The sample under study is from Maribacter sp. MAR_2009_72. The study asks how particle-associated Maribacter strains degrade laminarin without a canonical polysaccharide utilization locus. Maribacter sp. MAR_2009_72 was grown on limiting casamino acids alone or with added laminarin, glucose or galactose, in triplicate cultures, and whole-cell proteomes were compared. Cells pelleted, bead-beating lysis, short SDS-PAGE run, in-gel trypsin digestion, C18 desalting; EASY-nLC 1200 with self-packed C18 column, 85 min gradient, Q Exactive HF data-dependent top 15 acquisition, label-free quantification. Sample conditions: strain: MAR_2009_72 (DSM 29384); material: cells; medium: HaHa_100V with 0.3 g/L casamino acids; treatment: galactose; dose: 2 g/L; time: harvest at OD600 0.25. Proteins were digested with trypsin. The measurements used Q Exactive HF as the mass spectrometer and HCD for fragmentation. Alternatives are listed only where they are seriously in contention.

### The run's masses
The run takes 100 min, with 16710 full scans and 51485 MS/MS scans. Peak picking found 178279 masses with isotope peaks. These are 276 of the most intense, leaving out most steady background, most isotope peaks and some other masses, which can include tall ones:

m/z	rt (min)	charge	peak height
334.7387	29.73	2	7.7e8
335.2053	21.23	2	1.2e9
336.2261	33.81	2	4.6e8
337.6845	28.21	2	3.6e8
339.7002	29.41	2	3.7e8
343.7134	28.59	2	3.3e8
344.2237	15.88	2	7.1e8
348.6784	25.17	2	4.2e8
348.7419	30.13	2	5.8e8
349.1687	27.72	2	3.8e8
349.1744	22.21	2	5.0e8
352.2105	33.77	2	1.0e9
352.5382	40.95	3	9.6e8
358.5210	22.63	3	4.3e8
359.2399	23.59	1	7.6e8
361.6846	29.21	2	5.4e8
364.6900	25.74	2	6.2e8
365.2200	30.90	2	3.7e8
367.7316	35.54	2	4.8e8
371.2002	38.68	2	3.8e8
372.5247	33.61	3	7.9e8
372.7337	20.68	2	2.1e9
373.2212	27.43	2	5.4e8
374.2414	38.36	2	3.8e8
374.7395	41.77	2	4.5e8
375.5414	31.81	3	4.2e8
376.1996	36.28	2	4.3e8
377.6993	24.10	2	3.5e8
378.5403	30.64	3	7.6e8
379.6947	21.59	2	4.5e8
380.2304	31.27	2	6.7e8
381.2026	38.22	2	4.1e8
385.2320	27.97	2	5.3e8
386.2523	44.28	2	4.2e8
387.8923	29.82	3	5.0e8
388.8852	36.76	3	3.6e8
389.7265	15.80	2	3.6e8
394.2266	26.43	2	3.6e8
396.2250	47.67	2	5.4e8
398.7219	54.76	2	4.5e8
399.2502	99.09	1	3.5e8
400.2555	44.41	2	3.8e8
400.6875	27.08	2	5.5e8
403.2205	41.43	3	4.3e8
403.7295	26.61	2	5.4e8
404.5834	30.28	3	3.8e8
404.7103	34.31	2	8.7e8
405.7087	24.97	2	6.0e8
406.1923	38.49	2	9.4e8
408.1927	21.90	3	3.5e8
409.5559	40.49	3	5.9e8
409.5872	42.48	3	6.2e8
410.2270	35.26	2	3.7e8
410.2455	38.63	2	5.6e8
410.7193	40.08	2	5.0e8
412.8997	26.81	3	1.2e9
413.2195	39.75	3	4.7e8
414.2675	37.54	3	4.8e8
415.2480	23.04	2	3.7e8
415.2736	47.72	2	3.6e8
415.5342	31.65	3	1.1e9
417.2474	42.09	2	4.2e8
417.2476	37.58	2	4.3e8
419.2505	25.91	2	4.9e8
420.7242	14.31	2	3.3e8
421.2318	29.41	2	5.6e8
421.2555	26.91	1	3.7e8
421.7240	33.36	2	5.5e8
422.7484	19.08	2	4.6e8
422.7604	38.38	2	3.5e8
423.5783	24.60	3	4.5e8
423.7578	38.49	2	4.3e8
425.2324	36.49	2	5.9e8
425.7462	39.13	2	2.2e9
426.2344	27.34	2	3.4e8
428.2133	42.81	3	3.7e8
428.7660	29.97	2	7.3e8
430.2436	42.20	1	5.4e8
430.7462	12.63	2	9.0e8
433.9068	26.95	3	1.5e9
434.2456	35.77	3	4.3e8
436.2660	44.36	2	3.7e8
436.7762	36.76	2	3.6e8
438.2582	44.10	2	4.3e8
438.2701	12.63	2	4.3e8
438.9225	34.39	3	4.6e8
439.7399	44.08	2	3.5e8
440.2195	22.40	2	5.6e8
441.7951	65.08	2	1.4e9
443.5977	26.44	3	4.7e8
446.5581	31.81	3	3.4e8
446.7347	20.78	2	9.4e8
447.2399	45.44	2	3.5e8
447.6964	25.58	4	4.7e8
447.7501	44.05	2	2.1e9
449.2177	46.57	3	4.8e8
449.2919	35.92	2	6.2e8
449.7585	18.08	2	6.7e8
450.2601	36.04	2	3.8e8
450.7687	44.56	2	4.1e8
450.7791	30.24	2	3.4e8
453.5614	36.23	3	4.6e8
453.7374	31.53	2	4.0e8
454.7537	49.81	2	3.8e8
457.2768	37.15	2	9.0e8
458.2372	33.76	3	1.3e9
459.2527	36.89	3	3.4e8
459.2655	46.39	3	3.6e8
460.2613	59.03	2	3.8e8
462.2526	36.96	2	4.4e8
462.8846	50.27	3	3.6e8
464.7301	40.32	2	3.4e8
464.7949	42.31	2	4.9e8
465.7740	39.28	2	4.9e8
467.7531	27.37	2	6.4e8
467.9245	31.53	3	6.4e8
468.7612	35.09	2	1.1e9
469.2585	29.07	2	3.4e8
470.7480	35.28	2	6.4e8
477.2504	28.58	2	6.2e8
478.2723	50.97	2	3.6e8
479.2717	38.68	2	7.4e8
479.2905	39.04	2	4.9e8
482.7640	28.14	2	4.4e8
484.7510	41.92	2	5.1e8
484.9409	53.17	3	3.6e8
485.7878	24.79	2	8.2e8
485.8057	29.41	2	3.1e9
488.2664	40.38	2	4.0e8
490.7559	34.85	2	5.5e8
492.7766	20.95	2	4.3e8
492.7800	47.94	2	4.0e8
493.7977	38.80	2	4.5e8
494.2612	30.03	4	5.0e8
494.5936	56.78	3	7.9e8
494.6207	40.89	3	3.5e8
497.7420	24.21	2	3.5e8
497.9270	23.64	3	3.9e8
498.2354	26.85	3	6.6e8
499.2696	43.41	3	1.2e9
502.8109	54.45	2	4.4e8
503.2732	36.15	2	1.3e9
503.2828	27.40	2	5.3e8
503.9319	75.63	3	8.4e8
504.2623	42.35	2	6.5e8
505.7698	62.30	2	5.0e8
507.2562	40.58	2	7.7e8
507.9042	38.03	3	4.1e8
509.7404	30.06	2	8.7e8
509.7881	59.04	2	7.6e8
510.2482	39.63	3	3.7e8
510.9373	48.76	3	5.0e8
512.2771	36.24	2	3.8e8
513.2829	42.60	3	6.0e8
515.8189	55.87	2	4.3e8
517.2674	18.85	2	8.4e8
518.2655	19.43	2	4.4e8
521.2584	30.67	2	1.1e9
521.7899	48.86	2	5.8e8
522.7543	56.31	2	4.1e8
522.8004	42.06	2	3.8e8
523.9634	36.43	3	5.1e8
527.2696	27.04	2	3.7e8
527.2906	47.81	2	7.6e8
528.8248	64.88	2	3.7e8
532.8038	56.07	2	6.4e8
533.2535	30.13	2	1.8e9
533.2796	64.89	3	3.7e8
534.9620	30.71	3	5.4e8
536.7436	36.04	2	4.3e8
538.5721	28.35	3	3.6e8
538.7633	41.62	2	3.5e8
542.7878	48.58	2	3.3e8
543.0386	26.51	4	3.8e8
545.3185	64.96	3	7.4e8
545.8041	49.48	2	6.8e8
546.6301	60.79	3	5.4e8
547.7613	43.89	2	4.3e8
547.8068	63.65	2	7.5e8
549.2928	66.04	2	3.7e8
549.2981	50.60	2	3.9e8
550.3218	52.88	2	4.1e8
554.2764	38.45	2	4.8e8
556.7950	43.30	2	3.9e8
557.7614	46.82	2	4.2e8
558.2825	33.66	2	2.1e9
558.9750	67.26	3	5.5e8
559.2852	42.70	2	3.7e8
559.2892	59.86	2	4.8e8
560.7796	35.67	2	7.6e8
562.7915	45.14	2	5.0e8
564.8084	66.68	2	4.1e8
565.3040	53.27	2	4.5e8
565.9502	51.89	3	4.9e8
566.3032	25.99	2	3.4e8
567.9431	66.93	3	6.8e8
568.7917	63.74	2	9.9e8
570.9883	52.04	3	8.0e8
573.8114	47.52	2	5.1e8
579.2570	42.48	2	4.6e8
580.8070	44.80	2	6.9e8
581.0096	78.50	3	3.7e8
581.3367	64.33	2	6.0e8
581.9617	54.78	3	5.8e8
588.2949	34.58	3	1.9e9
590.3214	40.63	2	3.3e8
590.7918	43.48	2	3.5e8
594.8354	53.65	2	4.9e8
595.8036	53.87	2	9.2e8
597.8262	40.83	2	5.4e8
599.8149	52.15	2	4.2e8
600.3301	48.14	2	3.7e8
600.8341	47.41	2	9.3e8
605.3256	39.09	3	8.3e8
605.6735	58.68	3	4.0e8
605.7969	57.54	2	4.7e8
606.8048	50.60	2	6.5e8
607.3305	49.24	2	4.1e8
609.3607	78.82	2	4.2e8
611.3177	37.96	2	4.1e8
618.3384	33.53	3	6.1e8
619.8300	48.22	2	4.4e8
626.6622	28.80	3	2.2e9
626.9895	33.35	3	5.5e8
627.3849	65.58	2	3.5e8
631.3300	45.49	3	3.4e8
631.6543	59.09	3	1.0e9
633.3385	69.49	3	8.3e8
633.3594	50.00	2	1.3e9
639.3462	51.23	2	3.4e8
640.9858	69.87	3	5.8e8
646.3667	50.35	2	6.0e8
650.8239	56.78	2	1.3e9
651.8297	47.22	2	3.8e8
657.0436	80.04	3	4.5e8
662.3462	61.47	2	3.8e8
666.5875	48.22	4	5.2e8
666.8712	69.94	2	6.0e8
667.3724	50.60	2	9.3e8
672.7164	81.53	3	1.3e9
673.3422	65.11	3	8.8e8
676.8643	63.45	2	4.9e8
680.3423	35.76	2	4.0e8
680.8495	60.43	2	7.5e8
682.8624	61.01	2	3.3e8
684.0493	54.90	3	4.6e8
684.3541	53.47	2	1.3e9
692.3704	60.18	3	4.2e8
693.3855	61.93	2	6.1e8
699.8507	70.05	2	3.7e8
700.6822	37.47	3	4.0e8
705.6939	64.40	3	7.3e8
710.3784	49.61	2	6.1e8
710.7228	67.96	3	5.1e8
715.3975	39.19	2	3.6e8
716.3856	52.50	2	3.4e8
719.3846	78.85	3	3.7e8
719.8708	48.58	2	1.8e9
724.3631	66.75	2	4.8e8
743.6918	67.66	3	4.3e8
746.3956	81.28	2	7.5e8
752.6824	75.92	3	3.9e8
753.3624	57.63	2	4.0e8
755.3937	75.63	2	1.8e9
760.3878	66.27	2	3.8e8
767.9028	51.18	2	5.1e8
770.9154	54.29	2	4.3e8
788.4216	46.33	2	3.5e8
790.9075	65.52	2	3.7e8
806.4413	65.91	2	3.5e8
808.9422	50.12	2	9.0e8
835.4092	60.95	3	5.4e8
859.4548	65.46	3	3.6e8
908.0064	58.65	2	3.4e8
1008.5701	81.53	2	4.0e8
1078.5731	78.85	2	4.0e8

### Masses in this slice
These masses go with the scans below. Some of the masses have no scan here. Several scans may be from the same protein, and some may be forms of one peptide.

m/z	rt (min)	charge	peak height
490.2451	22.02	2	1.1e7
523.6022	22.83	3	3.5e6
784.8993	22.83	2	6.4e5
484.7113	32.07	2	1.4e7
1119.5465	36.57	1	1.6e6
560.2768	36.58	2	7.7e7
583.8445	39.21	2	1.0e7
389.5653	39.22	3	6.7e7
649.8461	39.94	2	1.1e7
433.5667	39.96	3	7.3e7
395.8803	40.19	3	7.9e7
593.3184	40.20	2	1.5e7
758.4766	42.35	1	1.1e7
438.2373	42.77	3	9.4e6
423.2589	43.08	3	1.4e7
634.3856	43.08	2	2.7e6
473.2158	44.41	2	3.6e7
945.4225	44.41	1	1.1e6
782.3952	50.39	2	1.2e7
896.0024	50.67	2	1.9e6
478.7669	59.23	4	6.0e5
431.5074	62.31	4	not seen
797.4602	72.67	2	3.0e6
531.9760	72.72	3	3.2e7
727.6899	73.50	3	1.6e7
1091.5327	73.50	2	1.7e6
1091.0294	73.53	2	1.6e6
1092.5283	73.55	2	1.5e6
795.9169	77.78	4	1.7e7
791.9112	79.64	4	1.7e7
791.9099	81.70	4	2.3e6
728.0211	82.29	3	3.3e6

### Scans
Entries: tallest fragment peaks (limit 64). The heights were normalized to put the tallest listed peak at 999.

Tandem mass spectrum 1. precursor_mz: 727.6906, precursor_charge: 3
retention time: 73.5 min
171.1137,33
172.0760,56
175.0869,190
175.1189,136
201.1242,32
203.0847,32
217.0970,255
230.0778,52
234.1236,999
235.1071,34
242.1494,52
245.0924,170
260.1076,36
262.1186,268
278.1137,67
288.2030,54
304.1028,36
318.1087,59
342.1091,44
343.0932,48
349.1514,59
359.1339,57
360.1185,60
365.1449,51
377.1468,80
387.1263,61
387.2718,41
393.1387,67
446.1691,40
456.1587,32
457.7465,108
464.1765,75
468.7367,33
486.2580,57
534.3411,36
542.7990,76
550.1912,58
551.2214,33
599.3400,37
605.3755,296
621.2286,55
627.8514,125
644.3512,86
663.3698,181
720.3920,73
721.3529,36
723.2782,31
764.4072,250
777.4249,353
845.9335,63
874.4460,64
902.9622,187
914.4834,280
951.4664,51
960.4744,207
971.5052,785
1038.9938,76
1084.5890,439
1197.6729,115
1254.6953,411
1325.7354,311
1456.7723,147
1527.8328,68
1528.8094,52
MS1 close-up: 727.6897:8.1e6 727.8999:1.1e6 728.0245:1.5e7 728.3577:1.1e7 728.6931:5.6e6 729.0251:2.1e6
ID: NFDGGYAMAGLLGHGDAFVLR (fairly high); NFDGGFSMAGLLGHGDAFVLR (very low)
Annotated peaks (top candidate):
ion	m/z
y1	175.1189
y2	288.2030
y3	387.2718
y4	534.3411
y5	605.3755
y7	777.4249
y8	914.4834
y8++	457.7465
y9	971.5052
y9++	486.2580
y10	1084.5890
y10++	542.7990
y11	1197.6729
y11++	599.3400
y12	1254.6953
y12++	627.8514
y13	1325.7354
y13++	663.3698
y14	1456.7723
y15++	764.4072
y16++	845.9335
y17++	874.4460
y18++	902.9622
y19++	960.4744
b2	262.1186
b3	377.1468
y19-H2O++	951.4664
b2-NH3	245.0924
b3-H2O	359.1339
b3-NH3	360.1185
a2	234.1236
a3	349.1514
GL internal	171.1137
AM internal	203.0847
DGG internal	230.0778
YA internal	235.1071
AGL internal	242.1494
MAG internal	260.1076
GGY internal	278.1137
DGGY internal	393.1387

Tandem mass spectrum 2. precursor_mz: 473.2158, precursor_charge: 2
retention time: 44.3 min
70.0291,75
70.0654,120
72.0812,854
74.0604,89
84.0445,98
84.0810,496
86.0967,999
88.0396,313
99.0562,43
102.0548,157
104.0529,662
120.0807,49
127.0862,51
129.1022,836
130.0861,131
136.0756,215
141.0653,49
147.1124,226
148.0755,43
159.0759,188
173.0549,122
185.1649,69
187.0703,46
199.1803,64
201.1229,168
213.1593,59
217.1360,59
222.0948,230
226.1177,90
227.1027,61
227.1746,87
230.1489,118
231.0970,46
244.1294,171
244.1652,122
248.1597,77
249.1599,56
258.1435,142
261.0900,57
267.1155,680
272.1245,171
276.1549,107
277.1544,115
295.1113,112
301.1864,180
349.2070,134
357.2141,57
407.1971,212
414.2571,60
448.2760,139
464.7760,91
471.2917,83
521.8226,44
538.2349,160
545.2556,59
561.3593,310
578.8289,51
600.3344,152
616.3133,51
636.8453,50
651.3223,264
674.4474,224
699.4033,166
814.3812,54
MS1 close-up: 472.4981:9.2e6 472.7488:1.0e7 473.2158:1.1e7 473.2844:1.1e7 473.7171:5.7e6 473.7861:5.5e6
ID: MYLMMEK (high)
Annotated peaks:
ion	m/z
y1	147.1124
y2	276.1549
y3	407.1971
y4	538.2349
y5	651.3223
y6	814.3812
b2	295.1113
y1-H2O	129.1022
y1-NH3	130.0861
y2-H2O	258.1435
a2	267.1155
immonium E-H2O	84.0445
immonium K-NH3	84.0810
immonium L/I	86.0967
immonium E	102.0548
immonium M	104.0529
immonium Y	136.0756
Probable second peptide in the scan: DAKTEADDLTKVEGIGPK (4+), giving b2 187.0703, y2 244.1652, y3 301.1864, y5 471.2917, b5 545.2556, y6 600.3344, y7 699.4033

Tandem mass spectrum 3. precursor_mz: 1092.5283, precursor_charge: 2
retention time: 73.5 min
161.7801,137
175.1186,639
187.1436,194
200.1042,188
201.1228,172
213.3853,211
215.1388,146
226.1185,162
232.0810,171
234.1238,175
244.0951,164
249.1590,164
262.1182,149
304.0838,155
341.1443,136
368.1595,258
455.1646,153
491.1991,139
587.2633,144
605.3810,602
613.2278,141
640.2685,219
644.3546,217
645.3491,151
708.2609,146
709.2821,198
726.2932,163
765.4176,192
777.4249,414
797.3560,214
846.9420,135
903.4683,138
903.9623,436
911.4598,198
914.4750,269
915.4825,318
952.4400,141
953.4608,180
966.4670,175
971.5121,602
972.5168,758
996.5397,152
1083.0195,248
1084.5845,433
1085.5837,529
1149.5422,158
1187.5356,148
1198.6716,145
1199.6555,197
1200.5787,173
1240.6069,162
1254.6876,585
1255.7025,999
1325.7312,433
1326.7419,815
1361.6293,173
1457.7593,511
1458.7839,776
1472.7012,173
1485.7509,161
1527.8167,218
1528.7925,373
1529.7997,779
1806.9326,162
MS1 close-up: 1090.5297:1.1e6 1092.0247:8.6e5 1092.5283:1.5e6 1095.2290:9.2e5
ID: NFDGGYAMAGLLGHGDAFVLR as its M+3 isotope (medium); N[Deamidated]FDGGYAMAGLLGHGDAFVLR as its M+2 isotope (very low)
Annotated peaks (top candidate):
ion	m/z
y1	175.1186
y5	605.3810
y7	777.4249
y8	914.4750
y9	971.5121
y10	1084.5845
y12	1254.6876
y13	1325.7312
y15	1527.8167
b2	262.1182
b7-NH3	708.2609
a2	234.1238
y8 M+1	915.4825
y9 M+1	972.5168
y10 M+1	1085.5837
y13 M+1	1326.7419

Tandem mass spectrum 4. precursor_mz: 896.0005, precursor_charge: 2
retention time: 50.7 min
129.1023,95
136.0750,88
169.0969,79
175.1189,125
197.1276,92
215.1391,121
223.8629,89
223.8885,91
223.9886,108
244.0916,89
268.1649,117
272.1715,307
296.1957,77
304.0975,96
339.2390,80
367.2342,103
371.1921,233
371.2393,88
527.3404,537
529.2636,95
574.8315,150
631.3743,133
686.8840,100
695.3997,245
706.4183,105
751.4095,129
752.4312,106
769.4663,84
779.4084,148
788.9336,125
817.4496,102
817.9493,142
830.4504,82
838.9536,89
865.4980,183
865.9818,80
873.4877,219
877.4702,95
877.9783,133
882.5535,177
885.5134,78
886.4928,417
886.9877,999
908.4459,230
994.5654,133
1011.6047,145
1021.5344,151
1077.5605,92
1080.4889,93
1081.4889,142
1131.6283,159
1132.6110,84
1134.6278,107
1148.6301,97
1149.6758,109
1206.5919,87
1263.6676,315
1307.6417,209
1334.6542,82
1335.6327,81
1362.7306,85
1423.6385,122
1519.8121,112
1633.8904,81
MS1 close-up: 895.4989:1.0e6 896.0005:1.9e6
ID: ITGEQLHEILEVRPR as its M+1 isotope (high)
Annotated peaks:
ion	m/z
y1	175.1189
y2	272.1715
y4	527.3404
y6	769.4663
y7	882.5535
y8	1011.6047
y9++	574.8315
y10++	631.3743
y11++	695.3997
y14++	838.9536
b2	215.1391
b5	529.2636
b7	779.4084
b8	908.4459
b9	1021.5344
b10	1134.6278
b11	1263.6676
b12	1362.7306
y6-NH3	752.4312
y8-NH3	994.5654
y9-NH3	1131.6283
y11-NH3++	686.8840
y14-NH3++	830.4504
b2-H2O	197.1276
b13-NH3++	751.4095
precursor-H2O++	886.4928
precursor-NH3++	886.9877
EQL internal	371.1921

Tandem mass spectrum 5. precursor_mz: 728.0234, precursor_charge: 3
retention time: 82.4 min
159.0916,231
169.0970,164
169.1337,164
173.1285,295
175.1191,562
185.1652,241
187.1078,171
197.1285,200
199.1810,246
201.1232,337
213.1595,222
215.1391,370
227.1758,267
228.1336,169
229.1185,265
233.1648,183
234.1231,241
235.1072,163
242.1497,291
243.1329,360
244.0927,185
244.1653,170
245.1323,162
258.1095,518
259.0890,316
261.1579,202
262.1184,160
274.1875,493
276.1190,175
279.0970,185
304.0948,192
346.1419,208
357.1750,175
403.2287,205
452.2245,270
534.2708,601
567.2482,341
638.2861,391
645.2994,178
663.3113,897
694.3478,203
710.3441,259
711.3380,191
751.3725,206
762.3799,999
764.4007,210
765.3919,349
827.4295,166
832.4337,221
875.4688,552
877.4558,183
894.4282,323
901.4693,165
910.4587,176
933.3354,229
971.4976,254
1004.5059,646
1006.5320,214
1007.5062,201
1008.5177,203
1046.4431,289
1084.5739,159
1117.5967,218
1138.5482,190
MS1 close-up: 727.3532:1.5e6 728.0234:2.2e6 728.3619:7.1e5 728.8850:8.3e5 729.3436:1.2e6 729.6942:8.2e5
ID: NFDGGYAMAGLLGHGDAFVLR as its M+1 isotope (low)
Annotated peaks:
ion	m/z
y1	175.1191
y9	971.4976
y10	1084.5739
y15++	764.4007
b2	262.1184
y10-NH3++	534.2708
y18-NH3++	894.4282
a2	234.1231

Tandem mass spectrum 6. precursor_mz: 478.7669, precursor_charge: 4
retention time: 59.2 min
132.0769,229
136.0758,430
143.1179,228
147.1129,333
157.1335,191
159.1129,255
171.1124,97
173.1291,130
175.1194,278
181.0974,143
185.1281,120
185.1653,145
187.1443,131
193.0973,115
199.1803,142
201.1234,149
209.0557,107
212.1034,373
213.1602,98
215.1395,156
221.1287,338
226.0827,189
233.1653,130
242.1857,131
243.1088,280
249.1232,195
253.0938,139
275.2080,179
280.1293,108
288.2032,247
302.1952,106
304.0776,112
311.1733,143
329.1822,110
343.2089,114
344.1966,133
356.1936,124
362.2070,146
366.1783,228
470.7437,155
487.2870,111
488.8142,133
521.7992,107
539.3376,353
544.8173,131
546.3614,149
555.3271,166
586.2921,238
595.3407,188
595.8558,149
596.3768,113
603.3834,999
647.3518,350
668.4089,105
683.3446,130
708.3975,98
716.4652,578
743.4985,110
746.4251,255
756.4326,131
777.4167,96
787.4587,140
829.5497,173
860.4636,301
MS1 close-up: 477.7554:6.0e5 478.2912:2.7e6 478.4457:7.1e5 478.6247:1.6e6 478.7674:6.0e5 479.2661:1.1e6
ID: DHLLPFTFTRPVAEIR (medium)
Annotated peaks:
ion	m/z
y1	175.1194
y2	288.2032
y9++	544.8173
y10++	595.3407
b2	253.0938
b3	366.1783
y12-H2O++	708.3975
b15-H2O++	860.4636
Probable second peptide in the scan: NQLTFLLGSALKK (3+), giving y1 147.1129, b2 243.1088, y2 275.2080, b3 356.1936, y5 546.3614, y6 603.3834, y7 716.4652, y8 829.5497

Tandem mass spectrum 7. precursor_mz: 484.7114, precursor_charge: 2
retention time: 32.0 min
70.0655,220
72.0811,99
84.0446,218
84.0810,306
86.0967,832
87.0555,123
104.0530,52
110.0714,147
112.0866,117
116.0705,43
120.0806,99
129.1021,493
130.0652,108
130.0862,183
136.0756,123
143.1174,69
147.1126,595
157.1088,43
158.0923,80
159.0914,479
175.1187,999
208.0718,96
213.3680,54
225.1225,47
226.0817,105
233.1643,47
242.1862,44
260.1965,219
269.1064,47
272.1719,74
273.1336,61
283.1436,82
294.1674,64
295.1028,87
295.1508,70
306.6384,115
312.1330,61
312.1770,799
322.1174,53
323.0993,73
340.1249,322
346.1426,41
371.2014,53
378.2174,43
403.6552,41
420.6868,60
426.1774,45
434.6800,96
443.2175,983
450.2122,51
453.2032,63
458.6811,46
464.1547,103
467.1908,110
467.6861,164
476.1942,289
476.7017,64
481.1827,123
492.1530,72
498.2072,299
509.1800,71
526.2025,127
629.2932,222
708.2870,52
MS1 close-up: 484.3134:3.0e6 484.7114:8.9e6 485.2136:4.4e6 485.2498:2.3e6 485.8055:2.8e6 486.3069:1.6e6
ID: [Gln->pyro-Glu]-QNNWMHR (high)
Annotated peaks:
ion	m/z
y1	175.1187
y2	312.1770
y3	443.2175
y4	629.2932
b2	226.0817
b3	340.1249
b4	526.2025
y1-H2O	157.1088
y1-NH3	158.0923
y2-H2O	294.1674
y2-NH3	295.1508
y4-NH3++	306.6384
b2-H2O	208.0718
b3-H2O	322.1174
b3-NH3	323.0993
b4-NH3	509.1800
a1	84.0446
a3	312.1330
a4	498.2072
precursor-NH3++	476.1942
MH internal	269.1064
immonium N	87.0555
immonium M	104.0530
immonium H	110.0714
immonium R-NH3	112.0866
immonium W	159.0914

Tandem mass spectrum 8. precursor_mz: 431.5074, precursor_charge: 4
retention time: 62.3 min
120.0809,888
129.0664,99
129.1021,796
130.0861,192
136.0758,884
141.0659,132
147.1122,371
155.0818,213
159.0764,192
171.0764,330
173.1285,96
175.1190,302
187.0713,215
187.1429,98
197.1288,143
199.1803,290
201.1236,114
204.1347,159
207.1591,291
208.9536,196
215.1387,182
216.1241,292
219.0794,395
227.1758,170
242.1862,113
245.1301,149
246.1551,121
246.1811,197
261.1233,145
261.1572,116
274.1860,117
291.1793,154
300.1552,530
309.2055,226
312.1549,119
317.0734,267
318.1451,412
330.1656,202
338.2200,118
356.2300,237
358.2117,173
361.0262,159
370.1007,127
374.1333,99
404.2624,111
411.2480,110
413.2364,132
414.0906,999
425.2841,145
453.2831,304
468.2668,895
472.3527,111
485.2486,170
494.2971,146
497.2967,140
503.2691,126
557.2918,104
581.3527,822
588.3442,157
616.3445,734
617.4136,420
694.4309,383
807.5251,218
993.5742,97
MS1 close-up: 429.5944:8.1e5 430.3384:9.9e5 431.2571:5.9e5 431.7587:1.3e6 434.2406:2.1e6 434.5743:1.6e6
ID: KNIPYIGELLLGHVR as its M+1 isotope (high)
Annotated peaks:
ion	m/z
y1	175.1190
y2	274.1860
y3	411.2480
y4	468.2668
y5	581.3527
y5++	291.1793
y6	694.4309
y7	807.5251
y7++	404.2624
y9	993.5742
y9++	497.2967
b3	356.2300
b4	453.2831
b5	616.3445
b3-H2O	338.2200
a4	425.2841
IGE internal	300.1552
IGEL internal	413.2364
immonium Y	136.0758

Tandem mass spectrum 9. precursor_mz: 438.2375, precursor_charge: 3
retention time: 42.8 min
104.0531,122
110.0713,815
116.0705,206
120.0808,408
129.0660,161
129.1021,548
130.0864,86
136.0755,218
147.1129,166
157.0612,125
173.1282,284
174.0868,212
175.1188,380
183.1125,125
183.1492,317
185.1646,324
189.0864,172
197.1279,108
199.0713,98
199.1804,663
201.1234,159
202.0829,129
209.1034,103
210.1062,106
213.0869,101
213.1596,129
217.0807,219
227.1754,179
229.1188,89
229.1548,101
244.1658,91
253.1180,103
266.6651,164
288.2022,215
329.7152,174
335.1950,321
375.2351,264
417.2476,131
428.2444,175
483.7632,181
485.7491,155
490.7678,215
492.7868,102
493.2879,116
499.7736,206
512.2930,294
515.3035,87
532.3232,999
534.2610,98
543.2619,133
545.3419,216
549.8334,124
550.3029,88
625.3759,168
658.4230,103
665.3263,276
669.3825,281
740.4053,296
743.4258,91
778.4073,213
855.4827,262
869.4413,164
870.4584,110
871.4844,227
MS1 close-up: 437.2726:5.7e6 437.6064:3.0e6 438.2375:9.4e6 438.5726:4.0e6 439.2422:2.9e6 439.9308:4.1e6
ID: NSIE[Methyl]SVHPFLR (fairly high)
Annotated peaks:
ion	m/z
y1	175.1188
y2	288.2022
y4	532.3232
y4++	266.6651
y5	669.3825
y5++	335.1950
y7	855.4827
y7++	428.2444
y8++	499.7736
b2	202.0829
y8-H2O++	490.7678
a2	174.0868
immonium H	110.0713
immonium F	120.0808

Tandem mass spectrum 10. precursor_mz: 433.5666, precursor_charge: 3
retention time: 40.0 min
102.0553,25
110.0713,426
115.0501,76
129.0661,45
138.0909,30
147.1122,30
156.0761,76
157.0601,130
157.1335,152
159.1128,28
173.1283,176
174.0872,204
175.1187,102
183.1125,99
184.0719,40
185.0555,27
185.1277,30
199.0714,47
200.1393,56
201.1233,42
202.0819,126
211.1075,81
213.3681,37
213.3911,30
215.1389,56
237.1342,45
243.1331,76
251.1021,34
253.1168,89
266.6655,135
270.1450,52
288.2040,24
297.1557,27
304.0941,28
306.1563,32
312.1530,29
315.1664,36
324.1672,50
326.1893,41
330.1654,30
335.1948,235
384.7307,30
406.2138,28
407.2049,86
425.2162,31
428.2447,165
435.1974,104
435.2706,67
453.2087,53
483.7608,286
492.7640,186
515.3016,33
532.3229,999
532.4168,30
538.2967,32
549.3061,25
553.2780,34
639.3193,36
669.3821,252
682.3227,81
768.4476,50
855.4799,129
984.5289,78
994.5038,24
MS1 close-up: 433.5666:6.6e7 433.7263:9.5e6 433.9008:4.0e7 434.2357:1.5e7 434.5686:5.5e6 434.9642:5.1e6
Relative to scan 9, the neutral mass is about 14.01 Da lighter. Shared peaks include scan 9's y1, y2, y4, y4++, y5, y5++, y7 and y7++. Shifted by that mass, divided by the ion's charge: that scan's y8++ to 492.7640.
ID: NSIESVHPFLR (high)
Annotated peaks:
ion	m/z
y1	175.1187
y2	288.2040
y3	435.2706
y4	532.3229
y4++	266.6655
y5	669.3821
y5++	335.1948
y6	768.4476
y6++	384.7307
y7	855.4799
y7++	428.2447
y8	984.5289
y8++	492.7640
y9++	549.3061
b2	202.0819
b3	315.1664
y4-NH3	515.3016
y8-H2O++	483.7608
b2-H2O	184.0719
b2-NH3	185.0555
b3-H2O	297.1557
a2	174.0872
SI-CO internal	173.1283
SI-H2O internal	183.1125
SI internal	201.1233
IE-CO internal	215.1389
VH internal	237.1342
IE internal	243.1331
SVH-H2O internal	306.1563
SIE-H2O internal	312.1530
SVH internal	324.1672
SIE internal	330.1654
ESVH internal	453.2087
immonium E	102.0553
immonium H	110.0713

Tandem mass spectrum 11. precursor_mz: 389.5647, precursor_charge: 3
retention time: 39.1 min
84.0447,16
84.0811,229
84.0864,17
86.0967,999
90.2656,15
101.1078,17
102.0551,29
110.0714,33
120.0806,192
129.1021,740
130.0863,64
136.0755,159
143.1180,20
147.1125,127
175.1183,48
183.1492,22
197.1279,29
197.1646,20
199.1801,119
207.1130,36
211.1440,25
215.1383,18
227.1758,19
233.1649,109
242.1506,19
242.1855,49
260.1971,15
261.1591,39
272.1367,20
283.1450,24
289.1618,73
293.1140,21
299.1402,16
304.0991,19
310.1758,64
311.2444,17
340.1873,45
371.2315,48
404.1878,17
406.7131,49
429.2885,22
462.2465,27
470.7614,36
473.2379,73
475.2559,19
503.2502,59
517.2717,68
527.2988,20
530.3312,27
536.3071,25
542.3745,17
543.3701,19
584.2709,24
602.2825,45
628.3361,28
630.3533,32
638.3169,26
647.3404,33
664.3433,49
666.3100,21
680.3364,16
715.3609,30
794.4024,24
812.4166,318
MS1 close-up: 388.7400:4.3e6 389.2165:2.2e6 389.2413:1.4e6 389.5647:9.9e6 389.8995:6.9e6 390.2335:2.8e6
ID: LLKPLEYYK (high)
Annotated peaks:
ion	m/z
y1	147.1125
y2	310.1758
y3	473.2379
y4	602.2825
y5	715.3609
y6	812.4166
y6++	406.7131
y7++	470.7614
y8++	527.2988
b2	227.1758
y1-H2O	129.1021
y1-NH3	130.0863
y4-H2O	584.2709
y6-H2O	794.4024
y7-NH3++	462.2465
a2	199.1801
PL-CO internal	183.1492
PL internal	211.1440
LK internal	242.1855
EY internal	293.1140
PLE internal	340.1873
PLEY internal	503.2502
PLEYY internal	666.3100
immonium E-H2O	84.0447
immonium K-NH3	84.0811
immonium L/I	86.0967
immonium K	101.1078
immonium E	102.0551
immonium Y	136.0755

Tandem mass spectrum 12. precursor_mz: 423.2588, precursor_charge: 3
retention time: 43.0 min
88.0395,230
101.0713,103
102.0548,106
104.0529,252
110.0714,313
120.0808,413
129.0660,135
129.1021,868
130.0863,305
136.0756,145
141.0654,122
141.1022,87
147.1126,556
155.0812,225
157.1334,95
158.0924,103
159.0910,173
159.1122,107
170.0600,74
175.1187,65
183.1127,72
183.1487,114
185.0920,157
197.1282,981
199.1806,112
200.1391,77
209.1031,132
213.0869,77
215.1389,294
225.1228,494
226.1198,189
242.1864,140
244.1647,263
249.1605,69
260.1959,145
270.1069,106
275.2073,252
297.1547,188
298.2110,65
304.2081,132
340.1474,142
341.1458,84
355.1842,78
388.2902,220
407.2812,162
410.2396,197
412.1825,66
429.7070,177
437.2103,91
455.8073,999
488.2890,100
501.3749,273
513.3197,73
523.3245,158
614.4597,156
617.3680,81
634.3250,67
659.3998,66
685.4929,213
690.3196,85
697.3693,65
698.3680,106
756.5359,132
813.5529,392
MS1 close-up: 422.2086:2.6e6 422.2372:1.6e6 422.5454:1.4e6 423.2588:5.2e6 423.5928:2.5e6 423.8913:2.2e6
ID: ELDPGAAIIIKK (high)
Annotated peaks:
ion	m/z
y1	147.1126
y2	275.2073
y3	388.2902
y4	501.3749
y5	614.4597
y6	685.4929
y7	756.5359
y8	813.5529
y8++	407.2812
y9++	455.8073
y9+++	304.2081
y10++	513.3197
y1-H2O	129.1021
y1-NH3	130.0863
b2-H2O	225.1228
b3-H2O	340.1474
a1	102.0548
a2	215.1389
PGA internal	226.1198
DPG internal	270.1069
PGAA internal	297.1547
AII internal	298.2110
DPGA internal	341.1458
PGAAI internal	410.2396
PGAAII internal	523.3245
immonium D	88.0395

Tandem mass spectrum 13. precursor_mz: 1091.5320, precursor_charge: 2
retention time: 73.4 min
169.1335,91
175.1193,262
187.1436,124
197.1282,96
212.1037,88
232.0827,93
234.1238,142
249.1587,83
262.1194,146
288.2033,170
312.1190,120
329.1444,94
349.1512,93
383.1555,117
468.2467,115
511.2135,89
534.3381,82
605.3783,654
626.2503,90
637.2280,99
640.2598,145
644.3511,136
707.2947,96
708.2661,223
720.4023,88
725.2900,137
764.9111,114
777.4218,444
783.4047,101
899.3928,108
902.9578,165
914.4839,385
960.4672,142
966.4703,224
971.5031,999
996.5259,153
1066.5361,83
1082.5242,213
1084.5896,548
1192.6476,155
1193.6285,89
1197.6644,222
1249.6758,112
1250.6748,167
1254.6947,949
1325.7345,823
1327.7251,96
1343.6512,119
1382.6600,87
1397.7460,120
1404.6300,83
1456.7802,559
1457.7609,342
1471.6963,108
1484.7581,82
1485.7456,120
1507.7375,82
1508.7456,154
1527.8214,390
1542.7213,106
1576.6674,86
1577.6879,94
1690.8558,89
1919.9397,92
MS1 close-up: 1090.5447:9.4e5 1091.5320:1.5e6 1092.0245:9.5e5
ID: NFDGGYAMAGLLGHGDAFVLR as its M+1 isotope (high)
Annotated peaks:
ion	m/z
y1	175.1193
y2	288.2033
y4	534.3381
y5	605.3783
y6	720.4023
y7	777.4218
y8	914.4839
y9	971.5031
y10	1084.5896
y11	1197.6644
y12	1254.6947
y13	1325.7345
y14	1456.7802
y15	1527.8214
y16	1690.8558
y18++	902.9578
y19	1919.9397
y19++	960.4672
b2	262.1194
b7	725.2900
b14	1404.6300
b16	1576.6674
b6-NH3	637.2280
b7-NH3	708.2661
a2	234.1238
a3	349.1512
precursor-NH3++	1082.5242

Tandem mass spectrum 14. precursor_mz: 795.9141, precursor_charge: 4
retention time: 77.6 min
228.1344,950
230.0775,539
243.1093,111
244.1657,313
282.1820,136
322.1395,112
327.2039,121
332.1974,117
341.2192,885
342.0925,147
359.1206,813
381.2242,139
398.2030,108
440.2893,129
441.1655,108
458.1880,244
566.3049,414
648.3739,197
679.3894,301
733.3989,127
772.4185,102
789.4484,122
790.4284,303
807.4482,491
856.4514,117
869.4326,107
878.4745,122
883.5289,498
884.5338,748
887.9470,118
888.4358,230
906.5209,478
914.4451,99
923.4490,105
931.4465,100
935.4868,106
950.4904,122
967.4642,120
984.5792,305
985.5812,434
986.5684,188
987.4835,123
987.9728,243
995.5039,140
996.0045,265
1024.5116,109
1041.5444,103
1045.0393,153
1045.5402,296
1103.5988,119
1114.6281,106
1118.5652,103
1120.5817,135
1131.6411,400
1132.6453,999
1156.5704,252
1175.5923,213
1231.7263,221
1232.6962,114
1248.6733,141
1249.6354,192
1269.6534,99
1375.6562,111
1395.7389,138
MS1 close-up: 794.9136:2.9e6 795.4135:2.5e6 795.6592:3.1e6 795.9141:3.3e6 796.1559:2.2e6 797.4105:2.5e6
ID: NLIVAGNFNM[Oxidation]TNVHELFDNLVQLGQHPK as its M+2 isotope (fairly high)
Annotated peaks:
ion	m/z
y2	244.1657
y3	381.2242
y5	566.3049
y6	679.3894
y7	807.4482
y8	906.5209
y11	1248.6733
y12	1395.7389
y18++	1045.0393
y19++	1118.5652
y20++	1175.5923
b2	228.1344
b3	341.2192
b4	440.2893
y7-NH3	790.4284
AGN internal	243.1093
NLV internal	327.2039
y18++ M+1	1045.5402

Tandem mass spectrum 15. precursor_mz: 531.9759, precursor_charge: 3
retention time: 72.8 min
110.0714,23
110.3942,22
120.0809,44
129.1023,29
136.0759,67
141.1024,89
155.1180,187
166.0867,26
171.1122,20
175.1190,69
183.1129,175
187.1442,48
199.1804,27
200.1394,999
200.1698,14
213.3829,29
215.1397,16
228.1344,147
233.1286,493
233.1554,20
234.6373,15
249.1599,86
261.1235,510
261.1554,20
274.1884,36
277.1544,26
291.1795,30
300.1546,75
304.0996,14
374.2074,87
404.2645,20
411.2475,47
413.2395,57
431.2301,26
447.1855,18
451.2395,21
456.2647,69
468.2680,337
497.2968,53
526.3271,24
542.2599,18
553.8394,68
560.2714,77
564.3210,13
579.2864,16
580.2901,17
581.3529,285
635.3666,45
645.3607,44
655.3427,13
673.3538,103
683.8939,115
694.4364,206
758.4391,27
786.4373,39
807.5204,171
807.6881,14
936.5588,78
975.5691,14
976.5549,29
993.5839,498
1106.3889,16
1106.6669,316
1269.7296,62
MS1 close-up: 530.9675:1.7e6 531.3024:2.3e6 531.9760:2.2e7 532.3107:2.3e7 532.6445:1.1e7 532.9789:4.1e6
ID: NIPYIGELLLGHVR (high)
Annotated peaks:
ion	m/z
y1	175.1190
y2	274.1884
y3	411.2475
y4	468.2680
y4++	234.6373
y5	581.3529
y5++	291.1795
y6	694.4364
y7	807.5204
y7++	404.2645
y8	936.5588
y9	993.5839
y9++	497.2968
y10	1106.6669
y10++	553.8394
y11	1269.7296
y11++	635.3666
y12++	683.8939
y12+++	456.2647
b2	228.1344
y4-NH3	451.2395
y5-NH3	564.3210
y9-H2O	975.5691
y9-NH3	976.5549
a2	200.1394
IG internal	171.1122
PY-CO internal	233.1286
YI-CO internal	249.1599
PY internal	261.1235
YI internal	277.1544
IGE internal	300.1546
IPY internal	374.2074
IGEL internal	413.2395
PYIG internal	431.2301
PYIGE internal	560.2714
PYIGEL internal	673.3538
immonium H	110.0714
immonium Y	136.0759

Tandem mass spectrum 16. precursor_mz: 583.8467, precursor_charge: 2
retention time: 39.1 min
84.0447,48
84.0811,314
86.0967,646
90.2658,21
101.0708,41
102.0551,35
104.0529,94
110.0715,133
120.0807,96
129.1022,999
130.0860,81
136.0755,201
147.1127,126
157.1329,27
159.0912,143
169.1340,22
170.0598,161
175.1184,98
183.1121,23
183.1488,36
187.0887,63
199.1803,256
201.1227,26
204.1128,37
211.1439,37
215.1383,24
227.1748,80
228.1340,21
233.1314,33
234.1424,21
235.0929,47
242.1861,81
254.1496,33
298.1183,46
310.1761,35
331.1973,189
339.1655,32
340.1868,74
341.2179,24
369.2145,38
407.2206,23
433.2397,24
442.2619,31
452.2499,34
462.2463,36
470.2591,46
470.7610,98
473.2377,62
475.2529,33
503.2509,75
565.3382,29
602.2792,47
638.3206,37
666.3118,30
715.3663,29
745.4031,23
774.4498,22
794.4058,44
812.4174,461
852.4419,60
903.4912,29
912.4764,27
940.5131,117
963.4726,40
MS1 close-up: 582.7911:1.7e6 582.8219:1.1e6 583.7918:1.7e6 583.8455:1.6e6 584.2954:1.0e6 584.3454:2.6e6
The same neutral mass as scan 11, at another charge and at about the same time. Shared peaks include that scan's b2, y1, y2, y3, y4, y5, y6 and y7++.
ID: LLKPLEYYK (high)
Annotated peaks:
ion	m/z
y1	147.1127
y2	310.1761
y3	473.2377
y4	602.2792
y5	715.3663
y6	812.4174
y7	940.5131
y7++	470.7610
b2	227.1748
y1-H2O	129.1022
y1-NH3	130.0860
y6-H2O	794.4058
y7-NH3++	462.2463
a2	199.1803
PLE internal	340.1868
PLEY internal	503.2509
PLEYY internal	666.3118
immonium E-H2O	84.0447
immonium K-NH3	84.0811
immonium L/I	86.0967
immonium E	102.0551
immonium Y	136.0755

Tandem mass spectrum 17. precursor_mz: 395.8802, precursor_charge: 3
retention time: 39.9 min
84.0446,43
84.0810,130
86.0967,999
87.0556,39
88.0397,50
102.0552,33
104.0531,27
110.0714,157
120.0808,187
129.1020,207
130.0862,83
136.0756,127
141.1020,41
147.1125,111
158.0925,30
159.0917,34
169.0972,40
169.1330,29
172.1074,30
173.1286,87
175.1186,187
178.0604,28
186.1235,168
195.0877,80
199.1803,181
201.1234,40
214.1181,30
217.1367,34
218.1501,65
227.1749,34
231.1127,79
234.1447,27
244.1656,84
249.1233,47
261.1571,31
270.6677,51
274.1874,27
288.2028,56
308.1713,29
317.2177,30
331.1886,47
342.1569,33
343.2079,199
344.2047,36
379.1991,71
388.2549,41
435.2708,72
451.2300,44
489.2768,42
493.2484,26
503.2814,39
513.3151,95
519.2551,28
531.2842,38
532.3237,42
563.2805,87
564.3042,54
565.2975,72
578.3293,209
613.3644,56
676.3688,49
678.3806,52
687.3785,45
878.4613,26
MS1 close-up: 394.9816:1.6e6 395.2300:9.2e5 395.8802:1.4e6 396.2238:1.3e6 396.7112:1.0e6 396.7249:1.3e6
ID: IGHFLDDAVAK (high)
Annotated peaks:
ion	m/z
y1	147.1125
y2	218.1501
y3	317.2177
y4	388.2549
y5	503.2814
y8	878.4613
b3	308.1713
y1-H2O	129.1020
y1-NH3	130.0862
y2-NH3	201.1234
GHF internal	342.1569
immonium K-NH3	84.0810
immonium L/I	86.0967
immonium D	88.0397
immonium H	110.0714
immonium F	120.0808

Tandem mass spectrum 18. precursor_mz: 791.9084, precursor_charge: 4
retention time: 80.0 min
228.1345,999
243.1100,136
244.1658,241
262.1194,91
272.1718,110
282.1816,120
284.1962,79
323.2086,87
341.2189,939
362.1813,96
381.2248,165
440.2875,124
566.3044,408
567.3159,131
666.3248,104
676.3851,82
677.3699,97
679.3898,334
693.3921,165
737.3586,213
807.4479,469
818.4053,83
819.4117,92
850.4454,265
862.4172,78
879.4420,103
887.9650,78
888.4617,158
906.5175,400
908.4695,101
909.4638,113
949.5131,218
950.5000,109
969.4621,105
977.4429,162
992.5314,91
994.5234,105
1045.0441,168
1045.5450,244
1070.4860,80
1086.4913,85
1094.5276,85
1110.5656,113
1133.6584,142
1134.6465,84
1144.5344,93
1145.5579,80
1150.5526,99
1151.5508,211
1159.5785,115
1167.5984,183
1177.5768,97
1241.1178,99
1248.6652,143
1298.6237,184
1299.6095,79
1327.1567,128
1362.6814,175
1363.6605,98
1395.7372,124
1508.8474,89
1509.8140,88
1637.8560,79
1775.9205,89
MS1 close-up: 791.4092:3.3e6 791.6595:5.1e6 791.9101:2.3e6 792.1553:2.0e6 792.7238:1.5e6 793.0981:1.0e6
ID: NLIVAGN[Deamidated]FNMTNVHELFDNLVQLGQHPK as its M+1 isotope (medium); NLIVAGNFNMTNVHELFDNLVQLGQHPK as its M+2 isotope (very low)
Annotated peaks (top candidate):
ion	m/z
y2	244.1658
y3	381.2248
y5	566.3044
y6	679.3898
y7	807.4479
y8	906.5175
y11	1248.6652
y12	1395.7372
y14	1637.8560
y15++	887.9650
y17++	994.5234
y18++	1045.0441
y19++	1110.5656
y20++	1167.5984
y21++	1241.1178
y22++	1298.6237
y23++	1327.1567
b2	228.1345
b3	341.2189
b4	440.2875
b3-H2O	323.2086
FN internal	262.1194
IVA internal	284.1962
y15++ M+1	888.4617
y18++ M+1	1045.5450

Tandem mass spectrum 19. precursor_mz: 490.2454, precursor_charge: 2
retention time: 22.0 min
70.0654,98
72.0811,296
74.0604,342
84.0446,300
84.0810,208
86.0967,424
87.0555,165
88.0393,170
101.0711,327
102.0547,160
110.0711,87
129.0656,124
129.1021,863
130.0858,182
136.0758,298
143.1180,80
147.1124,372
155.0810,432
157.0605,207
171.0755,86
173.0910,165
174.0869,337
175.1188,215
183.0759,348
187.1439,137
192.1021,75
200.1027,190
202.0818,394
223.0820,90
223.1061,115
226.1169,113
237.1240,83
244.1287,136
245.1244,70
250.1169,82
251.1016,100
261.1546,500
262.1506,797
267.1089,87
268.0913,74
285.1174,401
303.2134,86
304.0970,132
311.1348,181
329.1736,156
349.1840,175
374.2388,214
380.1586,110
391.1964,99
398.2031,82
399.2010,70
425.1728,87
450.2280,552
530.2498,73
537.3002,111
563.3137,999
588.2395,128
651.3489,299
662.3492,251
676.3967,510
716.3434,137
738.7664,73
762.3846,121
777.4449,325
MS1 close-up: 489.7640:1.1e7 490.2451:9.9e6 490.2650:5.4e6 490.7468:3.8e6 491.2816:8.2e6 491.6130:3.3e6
ID: EAQNYLNK (fairly high)
Annotated peaks:
ion	m/z
y1	147.1124
y2	261.1546
y3	374.2388
y4	537.3002
y5	651.3489
y1-H2O	129.1021
y1-NH3	130.0858
y2-NH3	244.1287
b2-H2O	183.0759
b3-H2O	311.1348
b4-H2O	425.1728
b5-H2O	588.2395
a1	102.0547
a2	173.0910
NYL internal	391.1964
immonium E-H2O	84.0446
immonium K-NH3	84.0810
immonium L/I	86.0967
immonium N	87.0555
immonium Q	101.0711
immonium Y	136.0758

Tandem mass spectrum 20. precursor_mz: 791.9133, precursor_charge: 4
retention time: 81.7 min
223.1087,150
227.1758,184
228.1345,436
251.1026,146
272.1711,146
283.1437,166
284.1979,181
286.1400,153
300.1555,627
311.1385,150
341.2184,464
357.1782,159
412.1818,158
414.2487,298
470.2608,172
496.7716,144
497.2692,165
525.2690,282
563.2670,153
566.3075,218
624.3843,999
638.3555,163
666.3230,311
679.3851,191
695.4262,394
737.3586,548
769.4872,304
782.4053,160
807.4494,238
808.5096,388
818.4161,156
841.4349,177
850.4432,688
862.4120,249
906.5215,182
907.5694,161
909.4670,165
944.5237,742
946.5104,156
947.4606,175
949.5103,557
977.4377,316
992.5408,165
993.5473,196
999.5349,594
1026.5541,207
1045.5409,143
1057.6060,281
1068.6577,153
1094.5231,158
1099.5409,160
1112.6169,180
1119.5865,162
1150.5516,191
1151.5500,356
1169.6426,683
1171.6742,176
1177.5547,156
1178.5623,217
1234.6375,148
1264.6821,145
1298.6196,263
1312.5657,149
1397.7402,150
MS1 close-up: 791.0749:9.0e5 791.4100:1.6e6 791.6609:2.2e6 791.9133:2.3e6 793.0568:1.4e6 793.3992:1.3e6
ID: NLIVAGNFNMTNVHELFDNLVQLGQHPK as its M+2 isotope (very low); NLIVAGNFNMTN[Deamidated]VHELFDNLVQLGQHPK as its M+1 isotope (very low); NLIVAGNFNMTNVHELFDN[Deamidated]LVQLGQHPK as its M+1 isotope (very low)
Annotated peaks (top candidate):
ion	m/z
y5	566.3075
y6	679.3851
y7	807.4494
y8	906.5215
b2	228.1345
b3	341.2184

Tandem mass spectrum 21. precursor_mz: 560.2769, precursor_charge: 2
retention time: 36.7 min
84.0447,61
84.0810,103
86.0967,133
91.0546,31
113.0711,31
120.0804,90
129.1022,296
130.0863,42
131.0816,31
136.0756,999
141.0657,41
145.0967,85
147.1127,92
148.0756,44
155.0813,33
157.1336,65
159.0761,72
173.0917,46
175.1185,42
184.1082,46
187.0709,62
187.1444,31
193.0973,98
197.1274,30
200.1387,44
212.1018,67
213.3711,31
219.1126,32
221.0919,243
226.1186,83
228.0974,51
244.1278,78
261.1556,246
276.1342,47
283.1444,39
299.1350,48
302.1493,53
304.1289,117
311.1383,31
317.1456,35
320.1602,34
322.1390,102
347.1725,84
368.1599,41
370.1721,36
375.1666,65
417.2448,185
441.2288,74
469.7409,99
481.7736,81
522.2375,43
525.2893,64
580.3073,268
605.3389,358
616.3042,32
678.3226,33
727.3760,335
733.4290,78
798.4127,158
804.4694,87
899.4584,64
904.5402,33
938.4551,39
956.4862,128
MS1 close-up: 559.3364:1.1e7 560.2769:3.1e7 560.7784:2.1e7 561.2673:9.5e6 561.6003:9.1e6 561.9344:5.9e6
ID: YGTAFYGVNK (high)
Annotated peaks:
ion	m/z
y1	147.1127
y2	261.1556
y4	417.2448
y5	580.3073
y6	727.3760
y7	798.4127
y8	899.4584
y9	956.4862
b2	221.0919
b3	322.1390
y1-H2O	129.1022
y1-NH3	130.0863
y2-NH3	244.1278
y8-H2O++	441.2288
y9-H2O++	469.7409
b3-H2O	304.1289
b4-H2O	375.1666
b5-H2O	522.2375
a2	193.0973
GT-CO internal	131.0816
GT-H2O internal	141.0657
TA-CO internal	145.0967
TA-H2O internal	155.0813
GT internal	159.0761
TA internal	173.0917
AF internal	219.1126
FY-CO internal	283.1444
TAF-H2O internal	302.1493
FY internal	311.1383
TAF internal	320.1602
FYG internal	368.1599
immonium K-NH3	84.0810
immonium F	120.0804
immonium Y	136.0756

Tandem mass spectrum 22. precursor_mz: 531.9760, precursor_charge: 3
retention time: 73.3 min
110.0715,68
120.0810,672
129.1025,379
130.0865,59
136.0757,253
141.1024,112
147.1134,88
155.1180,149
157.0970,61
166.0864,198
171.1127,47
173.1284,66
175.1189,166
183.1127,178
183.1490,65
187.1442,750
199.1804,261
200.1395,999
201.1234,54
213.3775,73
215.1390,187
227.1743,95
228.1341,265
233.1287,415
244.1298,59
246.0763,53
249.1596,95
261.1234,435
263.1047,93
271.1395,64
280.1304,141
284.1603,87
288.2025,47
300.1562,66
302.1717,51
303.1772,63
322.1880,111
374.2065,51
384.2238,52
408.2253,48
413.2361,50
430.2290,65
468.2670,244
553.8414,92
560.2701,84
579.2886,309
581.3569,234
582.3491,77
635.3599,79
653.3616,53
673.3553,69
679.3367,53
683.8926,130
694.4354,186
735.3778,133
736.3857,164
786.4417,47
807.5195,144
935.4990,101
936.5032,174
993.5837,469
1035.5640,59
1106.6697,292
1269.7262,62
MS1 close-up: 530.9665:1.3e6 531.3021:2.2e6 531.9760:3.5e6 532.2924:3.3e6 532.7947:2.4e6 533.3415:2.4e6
Same precursor as scan 15. Recurring here: scan 15's y5, y6, y7, y9, y10, y10++, y11 and y12++.
ID: NIPYIGELLLGHVR (high)
Annotated peaks:
ion	m/z
y1	175.1189
y4	468.2670
y5	581.3569
y6	694.4354
y7	807.5195
y9	993.5837
y10	1106.6697
y10++	553.8414
y11	1269.7262
y12++	683.8926
b2	228.1341
a2	200.1395
IGE internal	300.1562
IPY internal	374.2065
IGEL internal	413.2361
PYIGE internal	560.2701
PYIGEL internal	673.3553
immonium H	110.0715
immonium Y	136.0757

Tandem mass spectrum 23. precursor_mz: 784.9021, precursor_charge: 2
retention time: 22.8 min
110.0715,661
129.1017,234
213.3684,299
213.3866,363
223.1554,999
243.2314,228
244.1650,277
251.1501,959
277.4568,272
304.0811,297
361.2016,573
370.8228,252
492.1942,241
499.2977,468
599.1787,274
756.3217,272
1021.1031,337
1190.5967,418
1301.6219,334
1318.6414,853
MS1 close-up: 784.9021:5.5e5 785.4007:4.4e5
ID: HLQNTANQYPINR (fairly high)
Annotated peaks:
ion	m/z
y4	499.2977
y10	1190.5967
y11	1318.6414
b2	251.1501
y11-NH3	1301.6219
b3-H2O	361.2016
a2	223.1554
immonium H	110.0715

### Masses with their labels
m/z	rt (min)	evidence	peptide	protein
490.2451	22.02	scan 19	EAQNYLNK	a variant or close relative of Amidophosphoribosyltransferase (A0A1H4KL89)
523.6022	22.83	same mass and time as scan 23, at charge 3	HLQNTANQYPINR	-
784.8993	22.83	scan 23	HLQNTANQYPINR	-
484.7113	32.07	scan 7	[Gln->pyro-Glu]-QNNWMHR	Amidophosphoribosyltransferase (A0A1H4KL89)
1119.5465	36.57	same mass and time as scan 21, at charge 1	YGTAFYGVNK	Amidophosphoribosyltransferase (A0A1H4KL89)
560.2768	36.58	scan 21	YGTAFYGVNK	Amidophosphoribosyltransferase (A0A1H4KL89)
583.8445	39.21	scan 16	LLKPLEYYK	Amidophosphoribosyltransferase (A0A1H4KL89)
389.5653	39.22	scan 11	LLKPLEYYK	Amidophosphoribosyltransferase (A0A1H4KL89)
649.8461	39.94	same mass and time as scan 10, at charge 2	NSIESVHPFLR	Amidophosphoribosyltransferase (A0A1H4KL89)
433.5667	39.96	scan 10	NSIESVHPFLR	Amidophosphoribosyltransferase (A0A1H4KL89)
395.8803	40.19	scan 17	IGHFLDDAVAK	Amidophosphoribosyltransferase (A0A1H4KL89)
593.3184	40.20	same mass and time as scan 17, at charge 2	IGHFLDDAVAK	Amidophosphoribosyltransferase (A0A1H4KL89)
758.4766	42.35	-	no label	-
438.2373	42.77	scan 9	NSIE[Methyl]SVHPFLR	Amidophosphoribosyltransferase (A0A1H4KL89)
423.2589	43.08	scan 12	ELDPGAAIIIKK	Amidophosphoribosyltransferase (A0A1H4KL89)
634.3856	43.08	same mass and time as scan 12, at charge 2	ELDPGAAIIIKK	Amidophosphoribosyltransferase (A0A1H4KL89)
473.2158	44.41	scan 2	MYLMMEK	Amidophosphoribosyltransferase (A0A1H4KL89)
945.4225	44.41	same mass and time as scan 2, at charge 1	MYLMMEK	Amidophosphoribosyltransferase (A0A1H4KL89)
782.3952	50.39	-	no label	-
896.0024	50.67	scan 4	ITGEQLHEILEVRPR as its M+1 isotope	Amidophosphoribosyltransferase (A0A1H4KL89)
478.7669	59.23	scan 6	DHLLPFTFTRPVAEIR (uncertain)	-
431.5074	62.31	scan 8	KNIPYIGELLLGHVR as its M+1 isotope	Amidophosphoribosyltransferase (A0A1H4KL89)
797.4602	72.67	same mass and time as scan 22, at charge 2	NIPYIGELLLGHVR	Amidophosphoribosyltransferase (A0A1H4KL89)
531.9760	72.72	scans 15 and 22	NIPYIGELLLGHVR	Amidophosphoribosyltransferase (A0A1H4KL89)
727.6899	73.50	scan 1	NFDGGYAMAGLLGHGDAFVLR	Amidophosphoribosyltransferase (A0A1H4KL89)
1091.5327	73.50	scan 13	NFDGGYAMAGLLGHGDAFVLR as its M+1 isotope	Amidophosphoribosyltransferase (A0A1H4KL89)
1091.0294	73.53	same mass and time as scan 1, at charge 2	NFDGGYAMAGLLGHGDAFVLR	Amidophosphoribosyltransferase (A0A1H4KL89)
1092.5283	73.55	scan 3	NFDGGYAMAGLLGHGDAFVLR as its M+3 isotope (uncertain)	Amidophosphoribosyltransferase (A0A1H4KL89)
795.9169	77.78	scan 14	NLIVAGNFNM[Oxidation]TNVHELFDNLVQLGQHPK as its M+2 isotope	Amidophosphoribosyltransferase (A0A1H4KL89)
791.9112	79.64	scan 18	NLIVAGN[Deamidated]FNMTNVHELFDNLVQLGQHPK as its M+1 isotope (uncertain)	Amidophosphoribosyltransferase (A0A1H4KL89)
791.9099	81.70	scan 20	NLIVAGNFNMTNVHELFDNLVQLGQHPK as its M+2 isotope (only a guess)	Amidophosphoribosyltransferase (A0A1H4KL89), if the peptide is right
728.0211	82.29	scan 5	NFDGGYAMAGLLGHGDAFVLR as its M+1 isotope (uncertain)	Amidophosphoribosyltransferase (A0A1H4KL89), if the peptide is right

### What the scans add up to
- Scans 1, 2, 3, 4, 7, 8, 9, 10, 11, 12, 13, 14, 15, 16, 17, 18, 19, 21 and 22: 13 peptides of Amidophosphoribosyltransferase (SAMN05192540_0989, A0A1H4KL89, Maribacter dokdonensis) or of its close relatives. Scans 5 and 20 may belong here too.